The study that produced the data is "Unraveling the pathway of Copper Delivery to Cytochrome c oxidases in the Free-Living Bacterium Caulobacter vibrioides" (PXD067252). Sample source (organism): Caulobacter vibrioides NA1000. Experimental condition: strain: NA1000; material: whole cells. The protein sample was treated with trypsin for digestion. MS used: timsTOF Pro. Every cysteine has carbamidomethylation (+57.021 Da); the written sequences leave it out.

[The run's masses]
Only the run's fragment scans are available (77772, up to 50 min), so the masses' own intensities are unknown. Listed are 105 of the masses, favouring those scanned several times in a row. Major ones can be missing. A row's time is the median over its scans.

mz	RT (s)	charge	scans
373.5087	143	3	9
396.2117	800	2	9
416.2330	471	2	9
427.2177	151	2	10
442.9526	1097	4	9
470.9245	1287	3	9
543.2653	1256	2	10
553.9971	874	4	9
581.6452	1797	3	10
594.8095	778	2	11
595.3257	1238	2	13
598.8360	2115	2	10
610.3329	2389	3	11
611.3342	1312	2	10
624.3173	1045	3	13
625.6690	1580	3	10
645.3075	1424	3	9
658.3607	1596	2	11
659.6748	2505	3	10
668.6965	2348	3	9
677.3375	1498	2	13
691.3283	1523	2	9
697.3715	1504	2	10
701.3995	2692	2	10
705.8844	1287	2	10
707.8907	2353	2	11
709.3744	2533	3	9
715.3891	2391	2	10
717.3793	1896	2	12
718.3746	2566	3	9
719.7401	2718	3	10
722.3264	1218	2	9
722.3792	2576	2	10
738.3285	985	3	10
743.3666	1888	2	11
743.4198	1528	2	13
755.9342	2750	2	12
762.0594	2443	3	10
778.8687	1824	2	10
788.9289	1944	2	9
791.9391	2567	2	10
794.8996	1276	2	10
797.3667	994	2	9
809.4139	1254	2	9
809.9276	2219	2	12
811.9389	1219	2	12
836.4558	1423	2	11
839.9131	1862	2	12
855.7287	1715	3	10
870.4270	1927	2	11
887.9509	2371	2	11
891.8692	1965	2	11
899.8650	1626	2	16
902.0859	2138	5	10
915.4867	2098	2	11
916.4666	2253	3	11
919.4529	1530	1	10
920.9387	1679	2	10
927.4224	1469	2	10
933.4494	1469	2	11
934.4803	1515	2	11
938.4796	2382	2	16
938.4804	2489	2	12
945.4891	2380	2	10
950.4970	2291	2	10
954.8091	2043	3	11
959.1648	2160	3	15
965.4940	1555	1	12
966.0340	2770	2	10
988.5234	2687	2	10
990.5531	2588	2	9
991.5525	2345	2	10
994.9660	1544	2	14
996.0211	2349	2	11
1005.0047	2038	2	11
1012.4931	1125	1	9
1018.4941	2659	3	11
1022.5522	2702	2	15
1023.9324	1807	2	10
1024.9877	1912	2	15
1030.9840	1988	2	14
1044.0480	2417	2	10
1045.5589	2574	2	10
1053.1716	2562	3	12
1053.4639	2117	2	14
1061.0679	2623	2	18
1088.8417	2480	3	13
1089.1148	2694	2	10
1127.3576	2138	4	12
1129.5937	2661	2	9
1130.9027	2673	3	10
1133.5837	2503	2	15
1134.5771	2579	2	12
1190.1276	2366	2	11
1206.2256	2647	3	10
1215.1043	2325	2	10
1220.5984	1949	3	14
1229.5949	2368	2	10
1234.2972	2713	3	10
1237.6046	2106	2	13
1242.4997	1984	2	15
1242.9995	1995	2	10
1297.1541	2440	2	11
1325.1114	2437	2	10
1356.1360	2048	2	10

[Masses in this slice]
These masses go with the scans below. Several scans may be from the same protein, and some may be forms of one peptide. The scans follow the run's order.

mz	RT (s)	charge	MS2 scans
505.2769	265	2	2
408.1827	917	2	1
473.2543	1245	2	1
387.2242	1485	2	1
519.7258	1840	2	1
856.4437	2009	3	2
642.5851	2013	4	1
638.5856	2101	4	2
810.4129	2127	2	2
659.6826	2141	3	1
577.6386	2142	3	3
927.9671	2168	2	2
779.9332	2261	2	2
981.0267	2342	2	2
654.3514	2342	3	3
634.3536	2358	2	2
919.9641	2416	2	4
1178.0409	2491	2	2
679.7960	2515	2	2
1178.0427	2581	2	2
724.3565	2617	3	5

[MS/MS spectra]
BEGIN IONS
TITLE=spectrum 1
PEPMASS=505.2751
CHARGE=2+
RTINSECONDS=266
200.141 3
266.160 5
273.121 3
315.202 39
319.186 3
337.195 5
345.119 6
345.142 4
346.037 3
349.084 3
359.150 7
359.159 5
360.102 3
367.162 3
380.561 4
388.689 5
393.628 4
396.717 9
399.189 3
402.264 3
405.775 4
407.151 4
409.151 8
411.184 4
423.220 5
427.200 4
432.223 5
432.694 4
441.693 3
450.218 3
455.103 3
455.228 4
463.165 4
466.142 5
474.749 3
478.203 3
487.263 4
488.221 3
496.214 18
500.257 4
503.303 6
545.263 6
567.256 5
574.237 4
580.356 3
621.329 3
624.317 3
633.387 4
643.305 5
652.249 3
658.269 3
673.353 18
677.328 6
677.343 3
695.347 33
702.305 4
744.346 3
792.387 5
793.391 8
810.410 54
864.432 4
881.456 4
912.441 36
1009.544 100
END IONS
Putative peptide: AKHKDDPAK, probability 99%
Source protein: Membrane protein insertase YidC (yidC, B8H1E8)
Fragment annotation: 315.202 is y3, 545.263 is y5, 673.353 is y6, 810.410 is y7, 200.141 is b2, 337.195 is b3, 695.347 is b6, 432.223 is b8^2, 793.391 is y7-NH3, 319.186 is b3-H2O, 677.343 is b6-H2O, 423.220 is b8-H2O^2, 1009.544 is precursor, 496.214 is internal HKDD

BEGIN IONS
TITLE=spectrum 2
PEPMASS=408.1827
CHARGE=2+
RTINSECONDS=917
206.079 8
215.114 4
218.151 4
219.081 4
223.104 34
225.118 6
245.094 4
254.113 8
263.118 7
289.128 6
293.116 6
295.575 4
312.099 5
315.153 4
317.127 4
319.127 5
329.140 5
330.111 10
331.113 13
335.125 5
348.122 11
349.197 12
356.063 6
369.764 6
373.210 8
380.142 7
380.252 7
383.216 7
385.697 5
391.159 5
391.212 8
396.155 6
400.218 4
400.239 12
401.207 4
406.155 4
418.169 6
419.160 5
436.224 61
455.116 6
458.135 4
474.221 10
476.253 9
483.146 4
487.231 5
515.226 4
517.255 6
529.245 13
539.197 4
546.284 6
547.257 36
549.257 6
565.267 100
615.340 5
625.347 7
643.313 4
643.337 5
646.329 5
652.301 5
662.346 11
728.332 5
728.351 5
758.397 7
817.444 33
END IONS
Putative peptide: SYESMAK, probability 99%
Source protein: Membrane protein insertase YidC (yidC, B8H1E8)
Fragment annotation: 218.151 is y2, 436.224 is y4, 565.267 is y5, 728.332 is y6, 547.257 is y5-H2O, 219.081 is internal SM, 293.116 is internal YE, 330.111 is internal ESM-H2O, 348.122 is internal ESM, 419.160 is internal ESMA

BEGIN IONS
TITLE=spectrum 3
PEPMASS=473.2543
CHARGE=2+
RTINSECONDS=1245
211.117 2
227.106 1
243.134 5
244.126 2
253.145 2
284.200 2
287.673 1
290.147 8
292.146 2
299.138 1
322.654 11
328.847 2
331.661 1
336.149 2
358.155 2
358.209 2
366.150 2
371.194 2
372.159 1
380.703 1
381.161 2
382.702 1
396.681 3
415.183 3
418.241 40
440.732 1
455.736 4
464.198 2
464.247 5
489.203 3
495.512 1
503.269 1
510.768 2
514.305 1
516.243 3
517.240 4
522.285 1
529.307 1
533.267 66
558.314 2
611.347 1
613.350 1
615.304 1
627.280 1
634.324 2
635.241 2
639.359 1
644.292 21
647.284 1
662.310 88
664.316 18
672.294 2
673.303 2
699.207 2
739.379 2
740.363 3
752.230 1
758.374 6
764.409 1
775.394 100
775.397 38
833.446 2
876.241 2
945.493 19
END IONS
Putative peptide: GILEDKDR, probability 99%
Source protein: NADH-quinone oxidoreductase subunit F (nuoF, A0A0H3C9B9)
Fragment annotation: 290.147 is y2, 418.241 is y3, 533.267 is y4, 662.310 is y5, 331.661 is y5^2, 775.394 is y6, 284.200 is b3, 516.243 is y4-NH3, 322.654 is y5-H2O^2, 758.374 is y6-NH3, 464.247 is precursor-H2O^2, 945.493 is precursor, 243.134 is internal LE

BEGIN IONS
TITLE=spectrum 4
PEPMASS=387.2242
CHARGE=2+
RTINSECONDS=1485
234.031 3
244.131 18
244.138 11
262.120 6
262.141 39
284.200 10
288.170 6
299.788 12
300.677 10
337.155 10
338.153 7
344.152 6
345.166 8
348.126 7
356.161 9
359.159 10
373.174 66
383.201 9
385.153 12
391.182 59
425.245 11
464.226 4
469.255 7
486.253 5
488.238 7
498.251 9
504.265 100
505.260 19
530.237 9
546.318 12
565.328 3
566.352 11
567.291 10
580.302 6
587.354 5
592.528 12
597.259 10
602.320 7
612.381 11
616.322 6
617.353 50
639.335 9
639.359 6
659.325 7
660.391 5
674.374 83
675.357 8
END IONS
Putative peptide: VGILEDK, probability 99%
Source protein: NADH-quinone oxidoreductase subunit F (nuoF, A0A0H3C9B9)
Fragment annotation: 262.141 is y2, 391.182 is y3, 504.265 is y4, 617.353 is y5, 674.374 is y6, 244.131 is y2-H2O, 373.174 is y3-H2O, 486.253 is y4-H2O, 284.200 is internal GIL

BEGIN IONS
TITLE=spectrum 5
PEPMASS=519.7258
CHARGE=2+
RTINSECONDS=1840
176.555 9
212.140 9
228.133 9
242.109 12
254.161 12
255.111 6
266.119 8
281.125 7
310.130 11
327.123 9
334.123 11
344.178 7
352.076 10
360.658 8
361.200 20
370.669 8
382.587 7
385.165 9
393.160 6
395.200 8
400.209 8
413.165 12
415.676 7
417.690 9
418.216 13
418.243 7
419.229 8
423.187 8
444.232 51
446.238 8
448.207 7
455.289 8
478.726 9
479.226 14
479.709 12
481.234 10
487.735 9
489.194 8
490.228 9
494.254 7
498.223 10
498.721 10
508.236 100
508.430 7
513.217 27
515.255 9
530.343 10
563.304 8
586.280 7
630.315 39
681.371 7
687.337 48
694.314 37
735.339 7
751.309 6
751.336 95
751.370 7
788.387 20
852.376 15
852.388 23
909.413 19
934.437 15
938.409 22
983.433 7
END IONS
Putative peptide: EGTGWM(ox)WR, probability 99%
Source protein: NADH-quinone oxidoreductase subunit F (nuoF, A0A0H3C9B9)
Fragment annotation: 361.200 is y2, 508.236 is y3, 694.314 is y4, 751.336 is y5, 852.388 is y6, 909.413 is y7, 344.178 is y2-NH3, 490.228 is y3-H2O, 630.315 is y4-CH4SO, 687.337 is y5-CH4SO, 788.387 is y6-CH4SO, 417.690 is y6-H2O^2, 513.217 is b5-H2O

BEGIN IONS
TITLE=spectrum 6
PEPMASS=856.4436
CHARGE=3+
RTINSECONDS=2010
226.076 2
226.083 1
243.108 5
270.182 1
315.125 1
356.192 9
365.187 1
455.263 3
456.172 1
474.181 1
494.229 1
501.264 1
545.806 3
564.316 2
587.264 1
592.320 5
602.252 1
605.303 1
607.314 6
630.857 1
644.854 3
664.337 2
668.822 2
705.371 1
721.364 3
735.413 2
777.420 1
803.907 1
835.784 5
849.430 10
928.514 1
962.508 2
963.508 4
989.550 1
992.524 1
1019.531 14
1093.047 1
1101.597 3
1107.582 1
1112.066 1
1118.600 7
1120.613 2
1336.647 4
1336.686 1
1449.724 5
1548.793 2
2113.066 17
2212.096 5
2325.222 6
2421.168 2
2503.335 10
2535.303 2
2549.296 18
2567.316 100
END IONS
Putative peptide: NQIVHEGAIGVLGATDEQKLEM(ox)AK, probability 99%
Source protein: Membrane protein insertase YidC (yidC, B8H1E8)
Fragment annotation: 365.187 is y3, 494.229 is y4, 607.314 is y5, 735.413 is y6, 992.524 is y8, 1336.647 is y12, 668.822 is y12^2, 1449.724 is y13, 1548.793 is y14, 2113.066 is y20, 2212.096 is y21, 2325.222 is y22, 243.108 is b2, 356.192 is b3, 455.263 is b4, 592.320 is b5, 721.364 is b6, 849.430 is b8, 962.508 is b9, 1019.531 is b10, 1118.600 is b11, 644.854 is b13^2, 928.514 is y8-CH4SO, 226.083 is b2-NH3, 501.264 is b10-H2O^2, 2567.316 is precursor, 270.182 is internal IGV, 474.181 is internal TDEQ

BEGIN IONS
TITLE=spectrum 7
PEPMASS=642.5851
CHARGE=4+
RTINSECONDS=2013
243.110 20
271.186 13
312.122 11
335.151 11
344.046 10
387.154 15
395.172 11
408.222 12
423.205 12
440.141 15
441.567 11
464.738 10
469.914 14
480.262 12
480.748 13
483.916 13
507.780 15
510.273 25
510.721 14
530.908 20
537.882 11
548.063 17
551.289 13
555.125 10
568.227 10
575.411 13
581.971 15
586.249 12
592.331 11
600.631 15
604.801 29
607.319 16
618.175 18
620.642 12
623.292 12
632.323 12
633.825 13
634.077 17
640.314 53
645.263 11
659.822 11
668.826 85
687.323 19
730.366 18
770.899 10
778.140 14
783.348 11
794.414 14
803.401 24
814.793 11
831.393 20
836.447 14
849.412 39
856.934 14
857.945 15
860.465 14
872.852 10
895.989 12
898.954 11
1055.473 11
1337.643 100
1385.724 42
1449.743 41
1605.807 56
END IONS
The same neutral mass as scan 6, at another charge and at about the same time. Recurring here: that scan's b2, b5, b8, y5, y12^2 and y13.
Putative peptide: NQIVHEGAIGVLGATDEQKLEM(ox)AK, probability 90%
Source protein: Membrane protein insertase YidC (yidC, B8H1E8)
Fragment annotation: 607.319 is y5, 604.801 is y10^2, 640.314 is y11^2, 668.826 is y12^2, 1449.743 is y13, 483.916 is y13^3, 1605.807 is y15, 803.401 is y15^2, 243.110 is b2, 592.331 is b5, 849.412 is b8, 510.273 is b10^2, 659.822 is y12-H2O^2, 794.414 is y15-H2O^2, 551.289 is b11-NH3^2, 395.172 is internal HEGA

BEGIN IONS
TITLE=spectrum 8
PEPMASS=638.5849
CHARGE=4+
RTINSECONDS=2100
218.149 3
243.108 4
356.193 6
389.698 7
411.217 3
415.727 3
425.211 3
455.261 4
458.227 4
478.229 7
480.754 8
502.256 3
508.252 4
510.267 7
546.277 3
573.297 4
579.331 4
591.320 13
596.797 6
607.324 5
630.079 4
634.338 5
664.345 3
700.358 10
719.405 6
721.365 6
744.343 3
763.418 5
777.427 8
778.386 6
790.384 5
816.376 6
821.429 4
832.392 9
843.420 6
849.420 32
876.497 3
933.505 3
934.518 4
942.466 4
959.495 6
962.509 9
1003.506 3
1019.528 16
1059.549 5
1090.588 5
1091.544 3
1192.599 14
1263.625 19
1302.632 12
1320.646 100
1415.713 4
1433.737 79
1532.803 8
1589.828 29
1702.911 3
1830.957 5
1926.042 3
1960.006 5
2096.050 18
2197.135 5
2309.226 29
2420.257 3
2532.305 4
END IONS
Against scan 6, the neutral mass is about 16.00 Da lighter. Recurring here: scan 6's b2, b3, b4, b6, b8, b9 and b10. Shifted by that mass: that scan's y4 to 478.229, y5 to 591.320, y6 to 719.405, y12 to 1320.646, y13 to 1433.737.
Putative peptide: NQIVHEGAIGVLGATDEQKLEMAK, probability 99%
Source protein: Membrane protein insertase YidC (yidC, B8H1E8)
Fragment annotation: 218.149 is y2, 478.229 is y4, 591.320 is y5, 719.405 is y6, 1091.544 is y9, 546.277 is y9^2, 1192.599 is y10, 596.797 is y10^2, 1263.625 is y11, 1320.646 is y12, 1433.737 is y13, 1532.803 is y14, 1589.828 is y15, 1702.911 is y16, 1830.957 is y18, 1960.006 is y19, 2309.226 is y22, 243.108 is b2, 356.193 is b3, 455.261 is b4, 721.365 is b6, 778.386 is b7, 389.698 is b7^2, 849.420 is b8, 425.211 is b8^2, 962.509 is b9, 1019.528 is b10, 510.267 is b10^2, 573.297 is y5-H2O, 415.727 is y7-NH3^2, 959.495 is y8-NH3, 1302.632 is y12-H2O, 1415.713 is y13-H2O, 2420.257 is y23-NH3, 832.392 is b8-NH3, 821.429 is a8, 634.338 is precursor-NH3^4

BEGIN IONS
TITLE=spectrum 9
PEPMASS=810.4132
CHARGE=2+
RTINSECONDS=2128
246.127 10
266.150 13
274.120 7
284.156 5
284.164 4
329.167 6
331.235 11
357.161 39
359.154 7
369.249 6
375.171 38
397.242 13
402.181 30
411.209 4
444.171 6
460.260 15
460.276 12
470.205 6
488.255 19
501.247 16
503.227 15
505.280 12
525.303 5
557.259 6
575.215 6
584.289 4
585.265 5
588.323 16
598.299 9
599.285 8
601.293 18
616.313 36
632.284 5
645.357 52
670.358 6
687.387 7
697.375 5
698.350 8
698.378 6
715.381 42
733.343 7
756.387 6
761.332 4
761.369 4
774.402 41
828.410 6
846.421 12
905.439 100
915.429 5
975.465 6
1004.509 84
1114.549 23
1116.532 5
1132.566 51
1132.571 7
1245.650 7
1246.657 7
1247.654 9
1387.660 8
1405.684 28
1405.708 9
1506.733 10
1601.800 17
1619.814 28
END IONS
Putative peptide: LTCLQVMEGQEIAK, probability 99%
Source protein: 23S rRNA Gm2251 methyltransferase (CCNA_01297, A0A0H3C674)
Fragment annotation: 331.235 is y3, 460.276 is y4, 645.357 is y6, 774.402 is y7, 905.439 is y8, 1004.509 is y9, 1132.566 is y10, 1245.650 is y11, 1405.684 is y12, 1506.733 is y13, 375.171 is b3, 488.255 is b4, 616.313 is b5, 715.381 is b6, 846.421 is b7, 975.465 is b8, 756.387 is y7-H2O, 1114.549 is y10-H2O, 1387.660 is y12-H2O, 357.161 is b3-H2O, 598.299 is b5-H2O, 599.285 is b5-NH3, 697.375 is b6-H2O, 698.350 is b6-NH3, 828.410 is b7-H2O, 460.260 is a4, 687.387 is a6, 1619.814 is precursor, 246.127 is internal CL-CO, 274.120 is internal CL, 402.181 is internal CLQ, 444.171 is internal EGQE, 501.247 is internal CLQV, 503.227 is internal TCLQ, 1246.657 is y11+i, 1247.654 is y11+2i

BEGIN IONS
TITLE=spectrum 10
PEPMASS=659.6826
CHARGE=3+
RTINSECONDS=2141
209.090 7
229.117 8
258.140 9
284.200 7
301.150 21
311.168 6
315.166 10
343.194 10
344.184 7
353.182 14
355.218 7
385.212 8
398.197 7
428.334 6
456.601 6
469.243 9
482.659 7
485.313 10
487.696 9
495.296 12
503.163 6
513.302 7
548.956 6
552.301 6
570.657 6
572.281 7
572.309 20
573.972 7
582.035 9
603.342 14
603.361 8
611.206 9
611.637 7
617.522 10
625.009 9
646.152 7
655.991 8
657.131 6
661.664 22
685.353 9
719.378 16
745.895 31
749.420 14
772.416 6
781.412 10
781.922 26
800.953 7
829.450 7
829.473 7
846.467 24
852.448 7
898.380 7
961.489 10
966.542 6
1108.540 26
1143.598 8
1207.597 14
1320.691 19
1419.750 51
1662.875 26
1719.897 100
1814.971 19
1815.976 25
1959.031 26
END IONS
Putative peptide: SGLGTAAVIVM(ox)DKDTDLVR, probability 99%
Source protein: NADH-quinone oxidoreductase subunit F (nuoF, A0A0H3C9B9)
Fragment annotation: 603.342 is y5, 846.467 is y7, 961.489 is y8, 1108.540 is y9, 1207.597 is y10, 1320.691 is y11, 1419.750 is y12, 745.895 is y13^2, 781.412 is y14^2, 1662.875 is y15, 1719.897 is y16, 573.972 is y16^3, 258.140 is b3, 315.166 is b4, 829.450 is y7-NH3, 1143.598 is y10-CH4SO, 749.420 is y14-CH4SO^2, 772.416 is y14-H2O^2, 1814.971 is y17-H2O, 1815.976 is y17-NH3, 398.197 is b5-H2O, 469.243 is b6-H2O, 229.117 is internal DL, 301.150 is internal GTAA

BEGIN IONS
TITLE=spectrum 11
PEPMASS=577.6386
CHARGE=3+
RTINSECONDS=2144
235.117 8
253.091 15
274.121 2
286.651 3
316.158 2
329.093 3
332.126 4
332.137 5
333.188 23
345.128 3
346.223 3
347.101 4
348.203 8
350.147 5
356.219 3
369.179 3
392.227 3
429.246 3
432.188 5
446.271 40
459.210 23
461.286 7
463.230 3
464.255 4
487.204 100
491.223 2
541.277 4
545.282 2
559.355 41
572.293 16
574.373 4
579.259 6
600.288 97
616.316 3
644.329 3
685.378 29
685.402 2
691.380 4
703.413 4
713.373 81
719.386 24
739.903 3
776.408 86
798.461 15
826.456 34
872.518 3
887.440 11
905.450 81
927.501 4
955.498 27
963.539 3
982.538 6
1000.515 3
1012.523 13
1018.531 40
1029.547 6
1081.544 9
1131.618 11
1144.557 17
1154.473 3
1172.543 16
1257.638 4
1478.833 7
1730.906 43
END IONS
Putative peptide: HDPHLLIEGCLIASR, probability 99%
Source protein: NADH-quinone oxidoreductase subunit F (nuoF, A0A0H3C9B9)
Fragment annotation: 333.188 is y3, 446.271 is y4, 559.355 is y5, 719.386 is y6, 776.408 is y7, 905.450 is y8, 1018.531 is y9, 1131.618 is y10, 691.380 is y12^2, 739.903 is y13^2, 253.091 is b2, 350.147 is b3, 487.204 is b4, 600.288 is b5, 713.373 is b6, 826.456 is b7, 955.498 is b8, 1012.523 is b9, 1172.543 is b10, 316.158 is y3-NH3, 429.246 is y4-NH3, 887.440 is y8-H2O, 1000.515 is y9-H2O, 332.137 is b3-H2O, 459.210 is a4, 572.293 is a5, 685.378 is a6, 798.461 is a7, 927.501 is a8, 1144.557 is a10, 1730.906 is precursor, 235.117 is internal PH, 274.121 is internal CL, 329.093 is internal EGC-H2O, 347.101 is internal EGC, 348.203 is internal PHL, 356.219 is internal LIE, 461.286 is internal PHLL, 463.230 is internal DPHL, 574.373 is internal PHLLI, 703.413 is internal PHLLIE

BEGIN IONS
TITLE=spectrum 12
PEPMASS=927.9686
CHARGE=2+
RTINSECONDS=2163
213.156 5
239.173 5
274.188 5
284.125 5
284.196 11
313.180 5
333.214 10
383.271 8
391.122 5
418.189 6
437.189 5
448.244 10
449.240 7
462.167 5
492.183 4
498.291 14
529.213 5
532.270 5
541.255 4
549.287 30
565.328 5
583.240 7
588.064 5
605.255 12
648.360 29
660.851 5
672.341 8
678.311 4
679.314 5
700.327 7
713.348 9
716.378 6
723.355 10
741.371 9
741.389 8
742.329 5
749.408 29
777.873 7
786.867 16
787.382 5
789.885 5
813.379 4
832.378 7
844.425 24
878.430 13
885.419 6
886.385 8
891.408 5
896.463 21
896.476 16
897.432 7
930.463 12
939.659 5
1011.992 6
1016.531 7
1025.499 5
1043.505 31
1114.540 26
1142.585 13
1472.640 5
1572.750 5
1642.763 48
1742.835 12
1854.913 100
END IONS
Putative peptide: VIAVDDQAM(ox)FTVTDSVK, probability 90%
Source protein: Membrane protein insertase YidC (yidC, B8H1E8)
Fragment annotation: 333.214 is y3, 448.244 is y4, 549.287 is y5, 648.360 is y6, 749.408 is y7, 896.476 is y8, 1043.505 is y9, 1114.540 is y10, 679.314 is y12^2, 1472.640 is y13, 1642.763 is y15, 878.430 is y16^2, 213.156 is b2, 284.196 is b3, 383.271 is b4, 498.291 is b5, 741.371 is b7, 532.270 is y5-NH3, 1025.499 is y9-H2O, 813.379 is y15-NH3^2, 723.355 is b7-H2O, 1854.913 is precursor, 449.240 is internal FTVT, 462.167 is internal DQAM(ox)

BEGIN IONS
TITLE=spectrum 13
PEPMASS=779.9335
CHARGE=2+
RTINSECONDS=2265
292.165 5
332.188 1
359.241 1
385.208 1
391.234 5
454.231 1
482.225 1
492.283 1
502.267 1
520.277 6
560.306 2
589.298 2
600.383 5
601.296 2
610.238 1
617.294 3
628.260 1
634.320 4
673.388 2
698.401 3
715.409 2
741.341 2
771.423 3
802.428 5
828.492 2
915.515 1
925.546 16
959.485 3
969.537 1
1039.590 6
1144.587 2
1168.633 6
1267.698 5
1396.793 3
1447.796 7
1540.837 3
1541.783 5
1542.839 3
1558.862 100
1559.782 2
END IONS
Putative peptide: YKVENPIDQIIAR, probability 99%
Source protein: Membrane protein insertase YidC (yidC, B8H1E8)
Fragment annotation: 359.241 is y3, 600.383 is y5, 715.409 is y6, 828.492 is y7, 925.546 is y8, 1039.590 is y9, 1168.633 is y10, 1267.698 is y11, 698.401 is y12^2, 292.165 is b2, 391.234 is b3, 520.277 is b4, 634.320 is b5, 959.485 is b8, 502.267 is b4-H2O, 617.294 is b5-NH3, 492.283 is a4, 771.423 is precursor-NH3^2, 1558.862 is precursor, 454.231 is internal ENPI
Looks chimeric with: QSSLDNLEIDLNAK (2+), giving 560.306 is y5, 673.388 is y6, 802.428 is y7, 915.515 is y8, 1144.587 is y10

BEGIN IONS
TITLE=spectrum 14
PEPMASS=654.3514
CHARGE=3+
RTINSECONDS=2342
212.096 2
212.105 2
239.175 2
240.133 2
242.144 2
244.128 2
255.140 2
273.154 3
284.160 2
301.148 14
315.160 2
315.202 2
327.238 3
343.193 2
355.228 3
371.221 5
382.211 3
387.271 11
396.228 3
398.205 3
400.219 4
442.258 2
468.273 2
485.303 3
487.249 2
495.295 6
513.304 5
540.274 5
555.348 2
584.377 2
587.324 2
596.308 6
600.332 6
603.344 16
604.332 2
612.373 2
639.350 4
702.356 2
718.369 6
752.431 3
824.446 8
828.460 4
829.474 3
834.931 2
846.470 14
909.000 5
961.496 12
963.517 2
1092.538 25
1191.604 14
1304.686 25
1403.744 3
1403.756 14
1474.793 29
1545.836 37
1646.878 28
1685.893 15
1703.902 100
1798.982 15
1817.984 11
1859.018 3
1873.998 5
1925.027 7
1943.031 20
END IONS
Against scan 10, this peptide measures about 15.99 Da lighter. Shared peaks include that scan's b4, y5, y7 and y8. Moved by the same mass: scan 10's y9 to 1092.538, y10 to 1191.604, y11 to 1304.686, y12 to 1403.756, y15 to 1646.878.
Putative peptide: SGLGTAAVIVMDKDTDLVR, probability 99%
Source protein: NADH-quinone oxidoreductase subunit F (nuoF, A0A0H3C9B9)
Fragment annotation: 387.271 is y3, 603.344 is y5, 718.369 is y6, 846.470 is y7, 961.496 is y8, 1092.538 is y9, 1191.604 is y10, 596.308 is y10^2, 1304.686 is y11, 1403.756 is y12, 1474.793 is y13, 1545.836 is y14, 1646.878 is y15, 1703.902 is y16, 909.000 is y17^2, 1873.998 is y18, 315.160 is b4, 487.249 is b6, 828.460 is y7-H2O, 1685.893 is y16-H2O, 1798.982 is y17-H2O, 240.133 is b3-H2O, 398.205 is b5-H2O, 540.274 is b7-H2O, 639.350 is b8-H2O, 752.431 is b9-H2O, 244.128 is internal DK, 301.148 is internal GTAA

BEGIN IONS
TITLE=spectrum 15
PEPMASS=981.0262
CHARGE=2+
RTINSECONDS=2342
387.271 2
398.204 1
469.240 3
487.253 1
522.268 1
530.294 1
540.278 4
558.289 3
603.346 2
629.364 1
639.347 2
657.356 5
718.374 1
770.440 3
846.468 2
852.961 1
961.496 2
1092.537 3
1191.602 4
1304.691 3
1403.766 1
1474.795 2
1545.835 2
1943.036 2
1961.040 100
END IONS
The same neutral mass as scan 14, at another charge and at about the same time. The peaks in common include scan 14's y7, y8, y9, y10, y11, y12, y13 and y14.
Putative peptide: SGLGTAAVIVMDKDTDLVR, probability 99%
Source protein: NADH-quinone oxidoreductase subunit F (nuoF, A0A0H3C9B9)
Fragment annotation: 387.271 is y3, 603.346 is y5, 718.374 is y6, 846.468 is y7, 961.496 is y8, 1092.537 is y9, 1191.602 is y10, 1304.691 is y11, 1403.766 is y12, 1474.795 is y13, 1545.835 is y14, 487.253 is b6, 558.289 is b7, 657.356 is b8, 770.440 is b9, 398.204 is b5-H2O, 469.240 is b6-H2O, 540.278 is b7-H2O, 639.347 is b8-H2O, 530.294 is a7, 629.364 is a8, 1961.040 is precursor

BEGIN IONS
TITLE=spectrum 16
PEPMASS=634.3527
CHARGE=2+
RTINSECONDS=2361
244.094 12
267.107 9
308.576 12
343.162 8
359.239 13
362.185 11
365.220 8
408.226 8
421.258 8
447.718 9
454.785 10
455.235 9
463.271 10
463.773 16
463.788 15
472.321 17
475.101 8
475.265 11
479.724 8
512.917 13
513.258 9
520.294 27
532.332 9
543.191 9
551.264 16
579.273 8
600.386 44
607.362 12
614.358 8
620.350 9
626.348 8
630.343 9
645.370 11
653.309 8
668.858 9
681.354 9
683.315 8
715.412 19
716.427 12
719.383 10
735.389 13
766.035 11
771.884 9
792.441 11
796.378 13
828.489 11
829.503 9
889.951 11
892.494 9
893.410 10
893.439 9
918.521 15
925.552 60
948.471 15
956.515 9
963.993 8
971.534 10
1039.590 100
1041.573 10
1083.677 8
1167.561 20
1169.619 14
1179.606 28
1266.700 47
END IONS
Against scan 13, this peptide measures about 291.16 Da lighter. The peaks in common include scan 13's y3, y5, y6, y7, y8 and y9. Moved by the same mass: scan 13's b5 to 343.162 (b3 here).
Putative peptide: VENPIDQIIAR, probability 99%
Source protein: Membrane protein insertase YidC (yidC, B8H1E8)
Fragment annotation: 359.239 is y3, 472.321 is y4, 600.386 is y5, 715.412 is y6, 828.489 is y7, 925.552 is y8, 463.271 is y8^2, 1039.590 is y9, 520.294 is y9^2, 343.162 is b3, 796.378 is b7

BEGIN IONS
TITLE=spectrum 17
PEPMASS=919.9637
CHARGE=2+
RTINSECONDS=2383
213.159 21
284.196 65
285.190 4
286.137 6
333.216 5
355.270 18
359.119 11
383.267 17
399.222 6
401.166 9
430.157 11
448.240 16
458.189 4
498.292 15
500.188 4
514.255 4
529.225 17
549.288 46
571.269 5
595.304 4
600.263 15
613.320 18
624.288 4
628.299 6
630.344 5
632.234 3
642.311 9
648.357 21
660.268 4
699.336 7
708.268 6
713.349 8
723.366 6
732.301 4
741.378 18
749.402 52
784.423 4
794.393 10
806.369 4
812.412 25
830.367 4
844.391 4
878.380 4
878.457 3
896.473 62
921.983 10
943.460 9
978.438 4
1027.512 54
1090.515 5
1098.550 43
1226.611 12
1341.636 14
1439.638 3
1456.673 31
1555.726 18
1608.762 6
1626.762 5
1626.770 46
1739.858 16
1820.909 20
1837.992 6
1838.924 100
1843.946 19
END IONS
Compared with scan 12, the neutral mass is about 16.01 Da lighter. The peaks in common include that scan's b5, b7, y3, y4, y5, y6, y7 and y8. Moved by the same mass: scan 12's y9 to 1027.512, y10 to 1098.550, y15 to 1626.770.
Putative peptide: VIAVDDQAMFTVTDSVK, probability 99%
Source protein: Membrane protein insertase YidC (yidC, B8H1E8)
Fragment annotation: 333.216 is y3, 448.240 is y4, 549.288 is y5, 648.357 is y6, 749.402 is y7, 896.473 is y8, 1027.512 is y9, 514.255 is y9^2, 1098.550 is y10, 1226.611 is y11, 1341.636 is y12, 1456.673 is y13, 1555.726 is y14, 1626.770 is y15, 1739.858 is y16, 213.159 is b2, 284.196 is b3, 383.267 is b4, 498.292 is b5, 613.320 is b6, 741.378 is b7, 812.412 is b8, 943.460 is b9, 1090.515 is b10, 630.344 is y6-H2O, 878.457 is y8-H2O, 1439.638 is y13-NH3, 1608.762 is y15-H2O, 595.304 is b6-H2O, 723.366 is b7-H2O, 355.270 is a4, 784.423 is a8, 1838.924 is precursor, 359.119 is internal DDQ, 399.222 is internal IAVD, 401.166 is internal AVDD, 430.157 is internal DDQA, 458.189 is internal VDDQ

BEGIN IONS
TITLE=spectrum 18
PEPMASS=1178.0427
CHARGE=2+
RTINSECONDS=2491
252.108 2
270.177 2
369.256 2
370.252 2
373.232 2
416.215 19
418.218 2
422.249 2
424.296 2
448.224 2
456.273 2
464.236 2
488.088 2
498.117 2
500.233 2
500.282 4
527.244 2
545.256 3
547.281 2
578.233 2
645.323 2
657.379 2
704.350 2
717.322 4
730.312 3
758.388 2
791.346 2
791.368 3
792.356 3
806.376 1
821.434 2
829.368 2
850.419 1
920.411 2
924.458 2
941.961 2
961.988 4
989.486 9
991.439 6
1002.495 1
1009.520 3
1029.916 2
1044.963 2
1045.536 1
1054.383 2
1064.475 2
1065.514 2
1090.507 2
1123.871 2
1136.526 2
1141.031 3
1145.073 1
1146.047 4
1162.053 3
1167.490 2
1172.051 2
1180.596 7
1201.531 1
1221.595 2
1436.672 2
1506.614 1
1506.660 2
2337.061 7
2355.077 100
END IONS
Putative peptide: IGVVMDSFSAEEVAEM(ox)VEPDGK, probability 99%
Source protein: 33 kDa chaperonin (hslO, B8GYL6)
Fragment annotation: 416.215 is y4, 545.256 is y5, 791.368 is y7, 920.411 is y8, 991.439 is y9, 1090.507 is y10, 1506.660 is y14, 270.177 is b3, 369.256 is b4, 500.282 is b5, 1136.526 is b11, 527.244 is y5-H2O, 1201.531 is y11-H2O, 989.486 is b10-H2O, 1146.047 is precursor-CH4SO^2, 2355.077 is precursor

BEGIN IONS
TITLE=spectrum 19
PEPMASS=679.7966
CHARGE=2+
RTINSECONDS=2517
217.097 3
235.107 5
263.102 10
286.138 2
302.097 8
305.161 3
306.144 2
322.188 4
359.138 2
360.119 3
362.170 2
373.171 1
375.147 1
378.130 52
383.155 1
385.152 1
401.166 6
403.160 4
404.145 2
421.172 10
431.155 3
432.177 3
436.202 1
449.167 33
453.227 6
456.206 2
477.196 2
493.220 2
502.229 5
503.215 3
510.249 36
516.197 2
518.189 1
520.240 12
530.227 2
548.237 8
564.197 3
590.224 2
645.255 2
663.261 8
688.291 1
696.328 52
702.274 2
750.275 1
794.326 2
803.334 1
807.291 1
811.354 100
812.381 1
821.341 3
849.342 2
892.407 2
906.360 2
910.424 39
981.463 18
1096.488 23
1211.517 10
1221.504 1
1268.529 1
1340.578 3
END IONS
Putative peptide: FDDAVDWGMFR, probability 99%
Source protein: Membrane protein insertase YidC (yidC, B8H1E8)
Fragment annotation: 322.188 is y2, 453.227 is y3, 510.249 is y4, 696.328 is y5, 811.354 is y6, 910.424 is y7, 981.463 is y8, 1096.488 is y9, 1211.517 is y10, 263.102 is b2, 378.130 is b3, 449.167 is b4, 548.237 is b5, 663.261 is b6, 849.342 is b7, 906.360 is b8, 305.161 is y2-NH3, 436.202 is y3-NH3, 493.220 is y4-NH3, 794.326 is y6-NH3, 892.407 is y7-H2O, 360.119 is b3-H2O, 431.155 is b4-H2O, 530.227 is b5-H2O, 645.255 is b6-H2O, 235.107 is a2, 421.172 is a4, 520.240 is a5, 821.341 is a7, 286.138 is internal DAV, 302.097 is internal DDA, 359.138 is internal DWG, 375.147 is internal WGM, 401.166 is internal DDAV

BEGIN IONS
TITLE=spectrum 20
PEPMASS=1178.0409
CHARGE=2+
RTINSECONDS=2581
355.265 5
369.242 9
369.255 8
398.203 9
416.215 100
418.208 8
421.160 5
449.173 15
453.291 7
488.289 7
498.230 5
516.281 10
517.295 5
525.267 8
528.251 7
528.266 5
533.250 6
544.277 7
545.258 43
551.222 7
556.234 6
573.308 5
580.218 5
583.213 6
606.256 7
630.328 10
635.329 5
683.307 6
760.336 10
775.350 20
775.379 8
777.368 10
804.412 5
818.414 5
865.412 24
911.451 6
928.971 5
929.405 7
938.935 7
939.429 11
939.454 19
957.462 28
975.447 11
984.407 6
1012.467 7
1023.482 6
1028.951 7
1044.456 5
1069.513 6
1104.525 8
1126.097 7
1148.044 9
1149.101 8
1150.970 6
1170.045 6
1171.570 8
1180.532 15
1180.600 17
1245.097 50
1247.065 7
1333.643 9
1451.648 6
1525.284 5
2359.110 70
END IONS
Same precursor as scan 18, but 2 min later. A modification may sit on another residue here, which would move the fragments between the two sites. Recurring here: scan 18's b4, y4 and y5.
Putative peptide: IGVVM(ox)DSFSAEEVAEMVEPDGK, probability 90%
Source protein: 33 kDa chaperonin (hslO, B8GYL6)
Fragment annotation: 416.215 is y4, 545.258 is y5, 775.379 is y7, 975.447 is y9, 369.255 is b4, 516.281 is b5, 865.412 is b8, 1023.482 is b10, 398.203 is y4-H2O, 488.289 is a5, 449.173 is internal VM(ox)DS

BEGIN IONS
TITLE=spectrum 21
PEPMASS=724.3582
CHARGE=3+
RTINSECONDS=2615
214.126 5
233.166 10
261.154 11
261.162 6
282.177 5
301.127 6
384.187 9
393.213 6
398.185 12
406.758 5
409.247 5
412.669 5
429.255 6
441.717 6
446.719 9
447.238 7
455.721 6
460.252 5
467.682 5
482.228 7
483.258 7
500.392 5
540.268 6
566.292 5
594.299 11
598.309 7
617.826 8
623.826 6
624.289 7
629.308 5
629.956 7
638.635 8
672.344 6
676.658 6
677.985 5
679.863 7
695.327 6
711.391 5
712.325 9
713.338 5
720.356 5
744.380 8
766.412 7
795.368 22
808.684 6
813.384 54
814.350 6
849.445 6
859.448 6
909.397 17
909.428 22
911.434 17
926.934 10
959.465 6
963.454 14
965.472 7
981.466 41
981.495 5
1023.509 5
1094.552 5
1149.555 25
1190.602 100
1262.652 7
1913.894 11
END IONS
Putative peptide: KYEYGATPAPAIWEFWNK, probability 50% or KYEFGSTPAPAIWEFWNK, probability 40%
More than one peptide fits the precursor and some of the fragments.
Source protein: Membrane protein insertase YidC (yidC, B8H1E8), if the peptide is right
Fragment annotation (first sequence): 261.154 is y2, 447.238 is y3, 594.299 is y4, 909.428 is y6, 1190.602 is y9, 712.325 is b6, 813.384 is b7, 455.721 is b8^2, 981.466 is b9, 1149.555 is b11, 1262.652 is b12, 795.368 is b7-H2O, 398.185 is b7-H2O^2, 446.719 is b8-H2O^2, 963.454 is b9-H2O, 482.228 is b9-H2O^2, 393.213 is a3, 301.127 is internal WN

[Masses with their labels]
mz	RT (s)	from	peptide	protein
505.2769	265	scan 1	AKHKDDPAK	yidC
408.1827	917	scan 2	SYESMAK	yidC
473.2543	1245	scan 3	GILEDKDR	nuoF
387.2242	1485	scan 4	VGILEDK	nuoF
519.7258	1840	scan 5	EGTGWM(ox)WR	nuoF
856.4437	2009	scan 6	NQIVHEGAIGVLGATDEQKLEM(ox)AK	yidC
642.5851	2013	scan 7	NQIVHEGAIGVLGATDEQKLEM(ox)AK	yidC
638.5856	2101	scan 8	NQIVHEGAIGVLGATDEQKLEMAK	yidC
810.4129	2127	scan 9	LTCLQVMEGQEIAK	23S rRNA Gm2251 methyltransferase (A0A0H3C674)
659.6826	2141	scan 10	SGLGTAAVIVM(ox)DKDTDLVR	nuoF
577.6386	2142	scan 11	HDPHLLIEGCLIASR	nuoF
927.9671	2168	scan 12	VIAVDDQAM(ox)FTVTDSVK	yidC
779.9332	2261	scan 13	YKVENPIDQIIAR	yidC
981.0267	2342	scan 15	SGLGTAAVIVMDKDTDLVR	nuoF
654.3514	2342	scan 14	SGLGTAAVIVMDKDTDLVR	nuoF
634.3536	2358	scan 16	VENPIDQIIAR	yidC
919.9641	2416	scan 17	VIAVDDQAMFTVTDSVK	yidC
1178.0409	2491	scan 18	IGVVMDSFSAEEVAEM(ox)VEPDGK	hslO
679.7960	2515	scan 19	FDDAVDWGMFR	yidC
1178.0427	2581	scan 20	IGVVM(ox)DSFSAEEVAEMVEPDGK	hslO
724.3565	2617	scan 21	KYEYGATPAPAIWEFWNK (only a guess)	yidC, if the peptide is right

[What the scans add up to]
- Scans 1, 2, 6, 7, 8, 12, 13, 16, 17 and 19: 7 peptides of Membrane protein insertase YidC (yidC, B8H1E8). These scans cover residues 178-194, 221-244, 358-368, 410-416, 429-437 and 594-606 of its 615 residues. Scan 21 may belong here too.
- Scans 3, 4, 5, 10, 11, 14 and 15: 5 peptides of NADH-quinone oxidoreductase subunit F (nuoF, A0A0H3C9B9). These scans cover residues 2-10, 104-118, 317-335 and 357-364 of its 439 residues.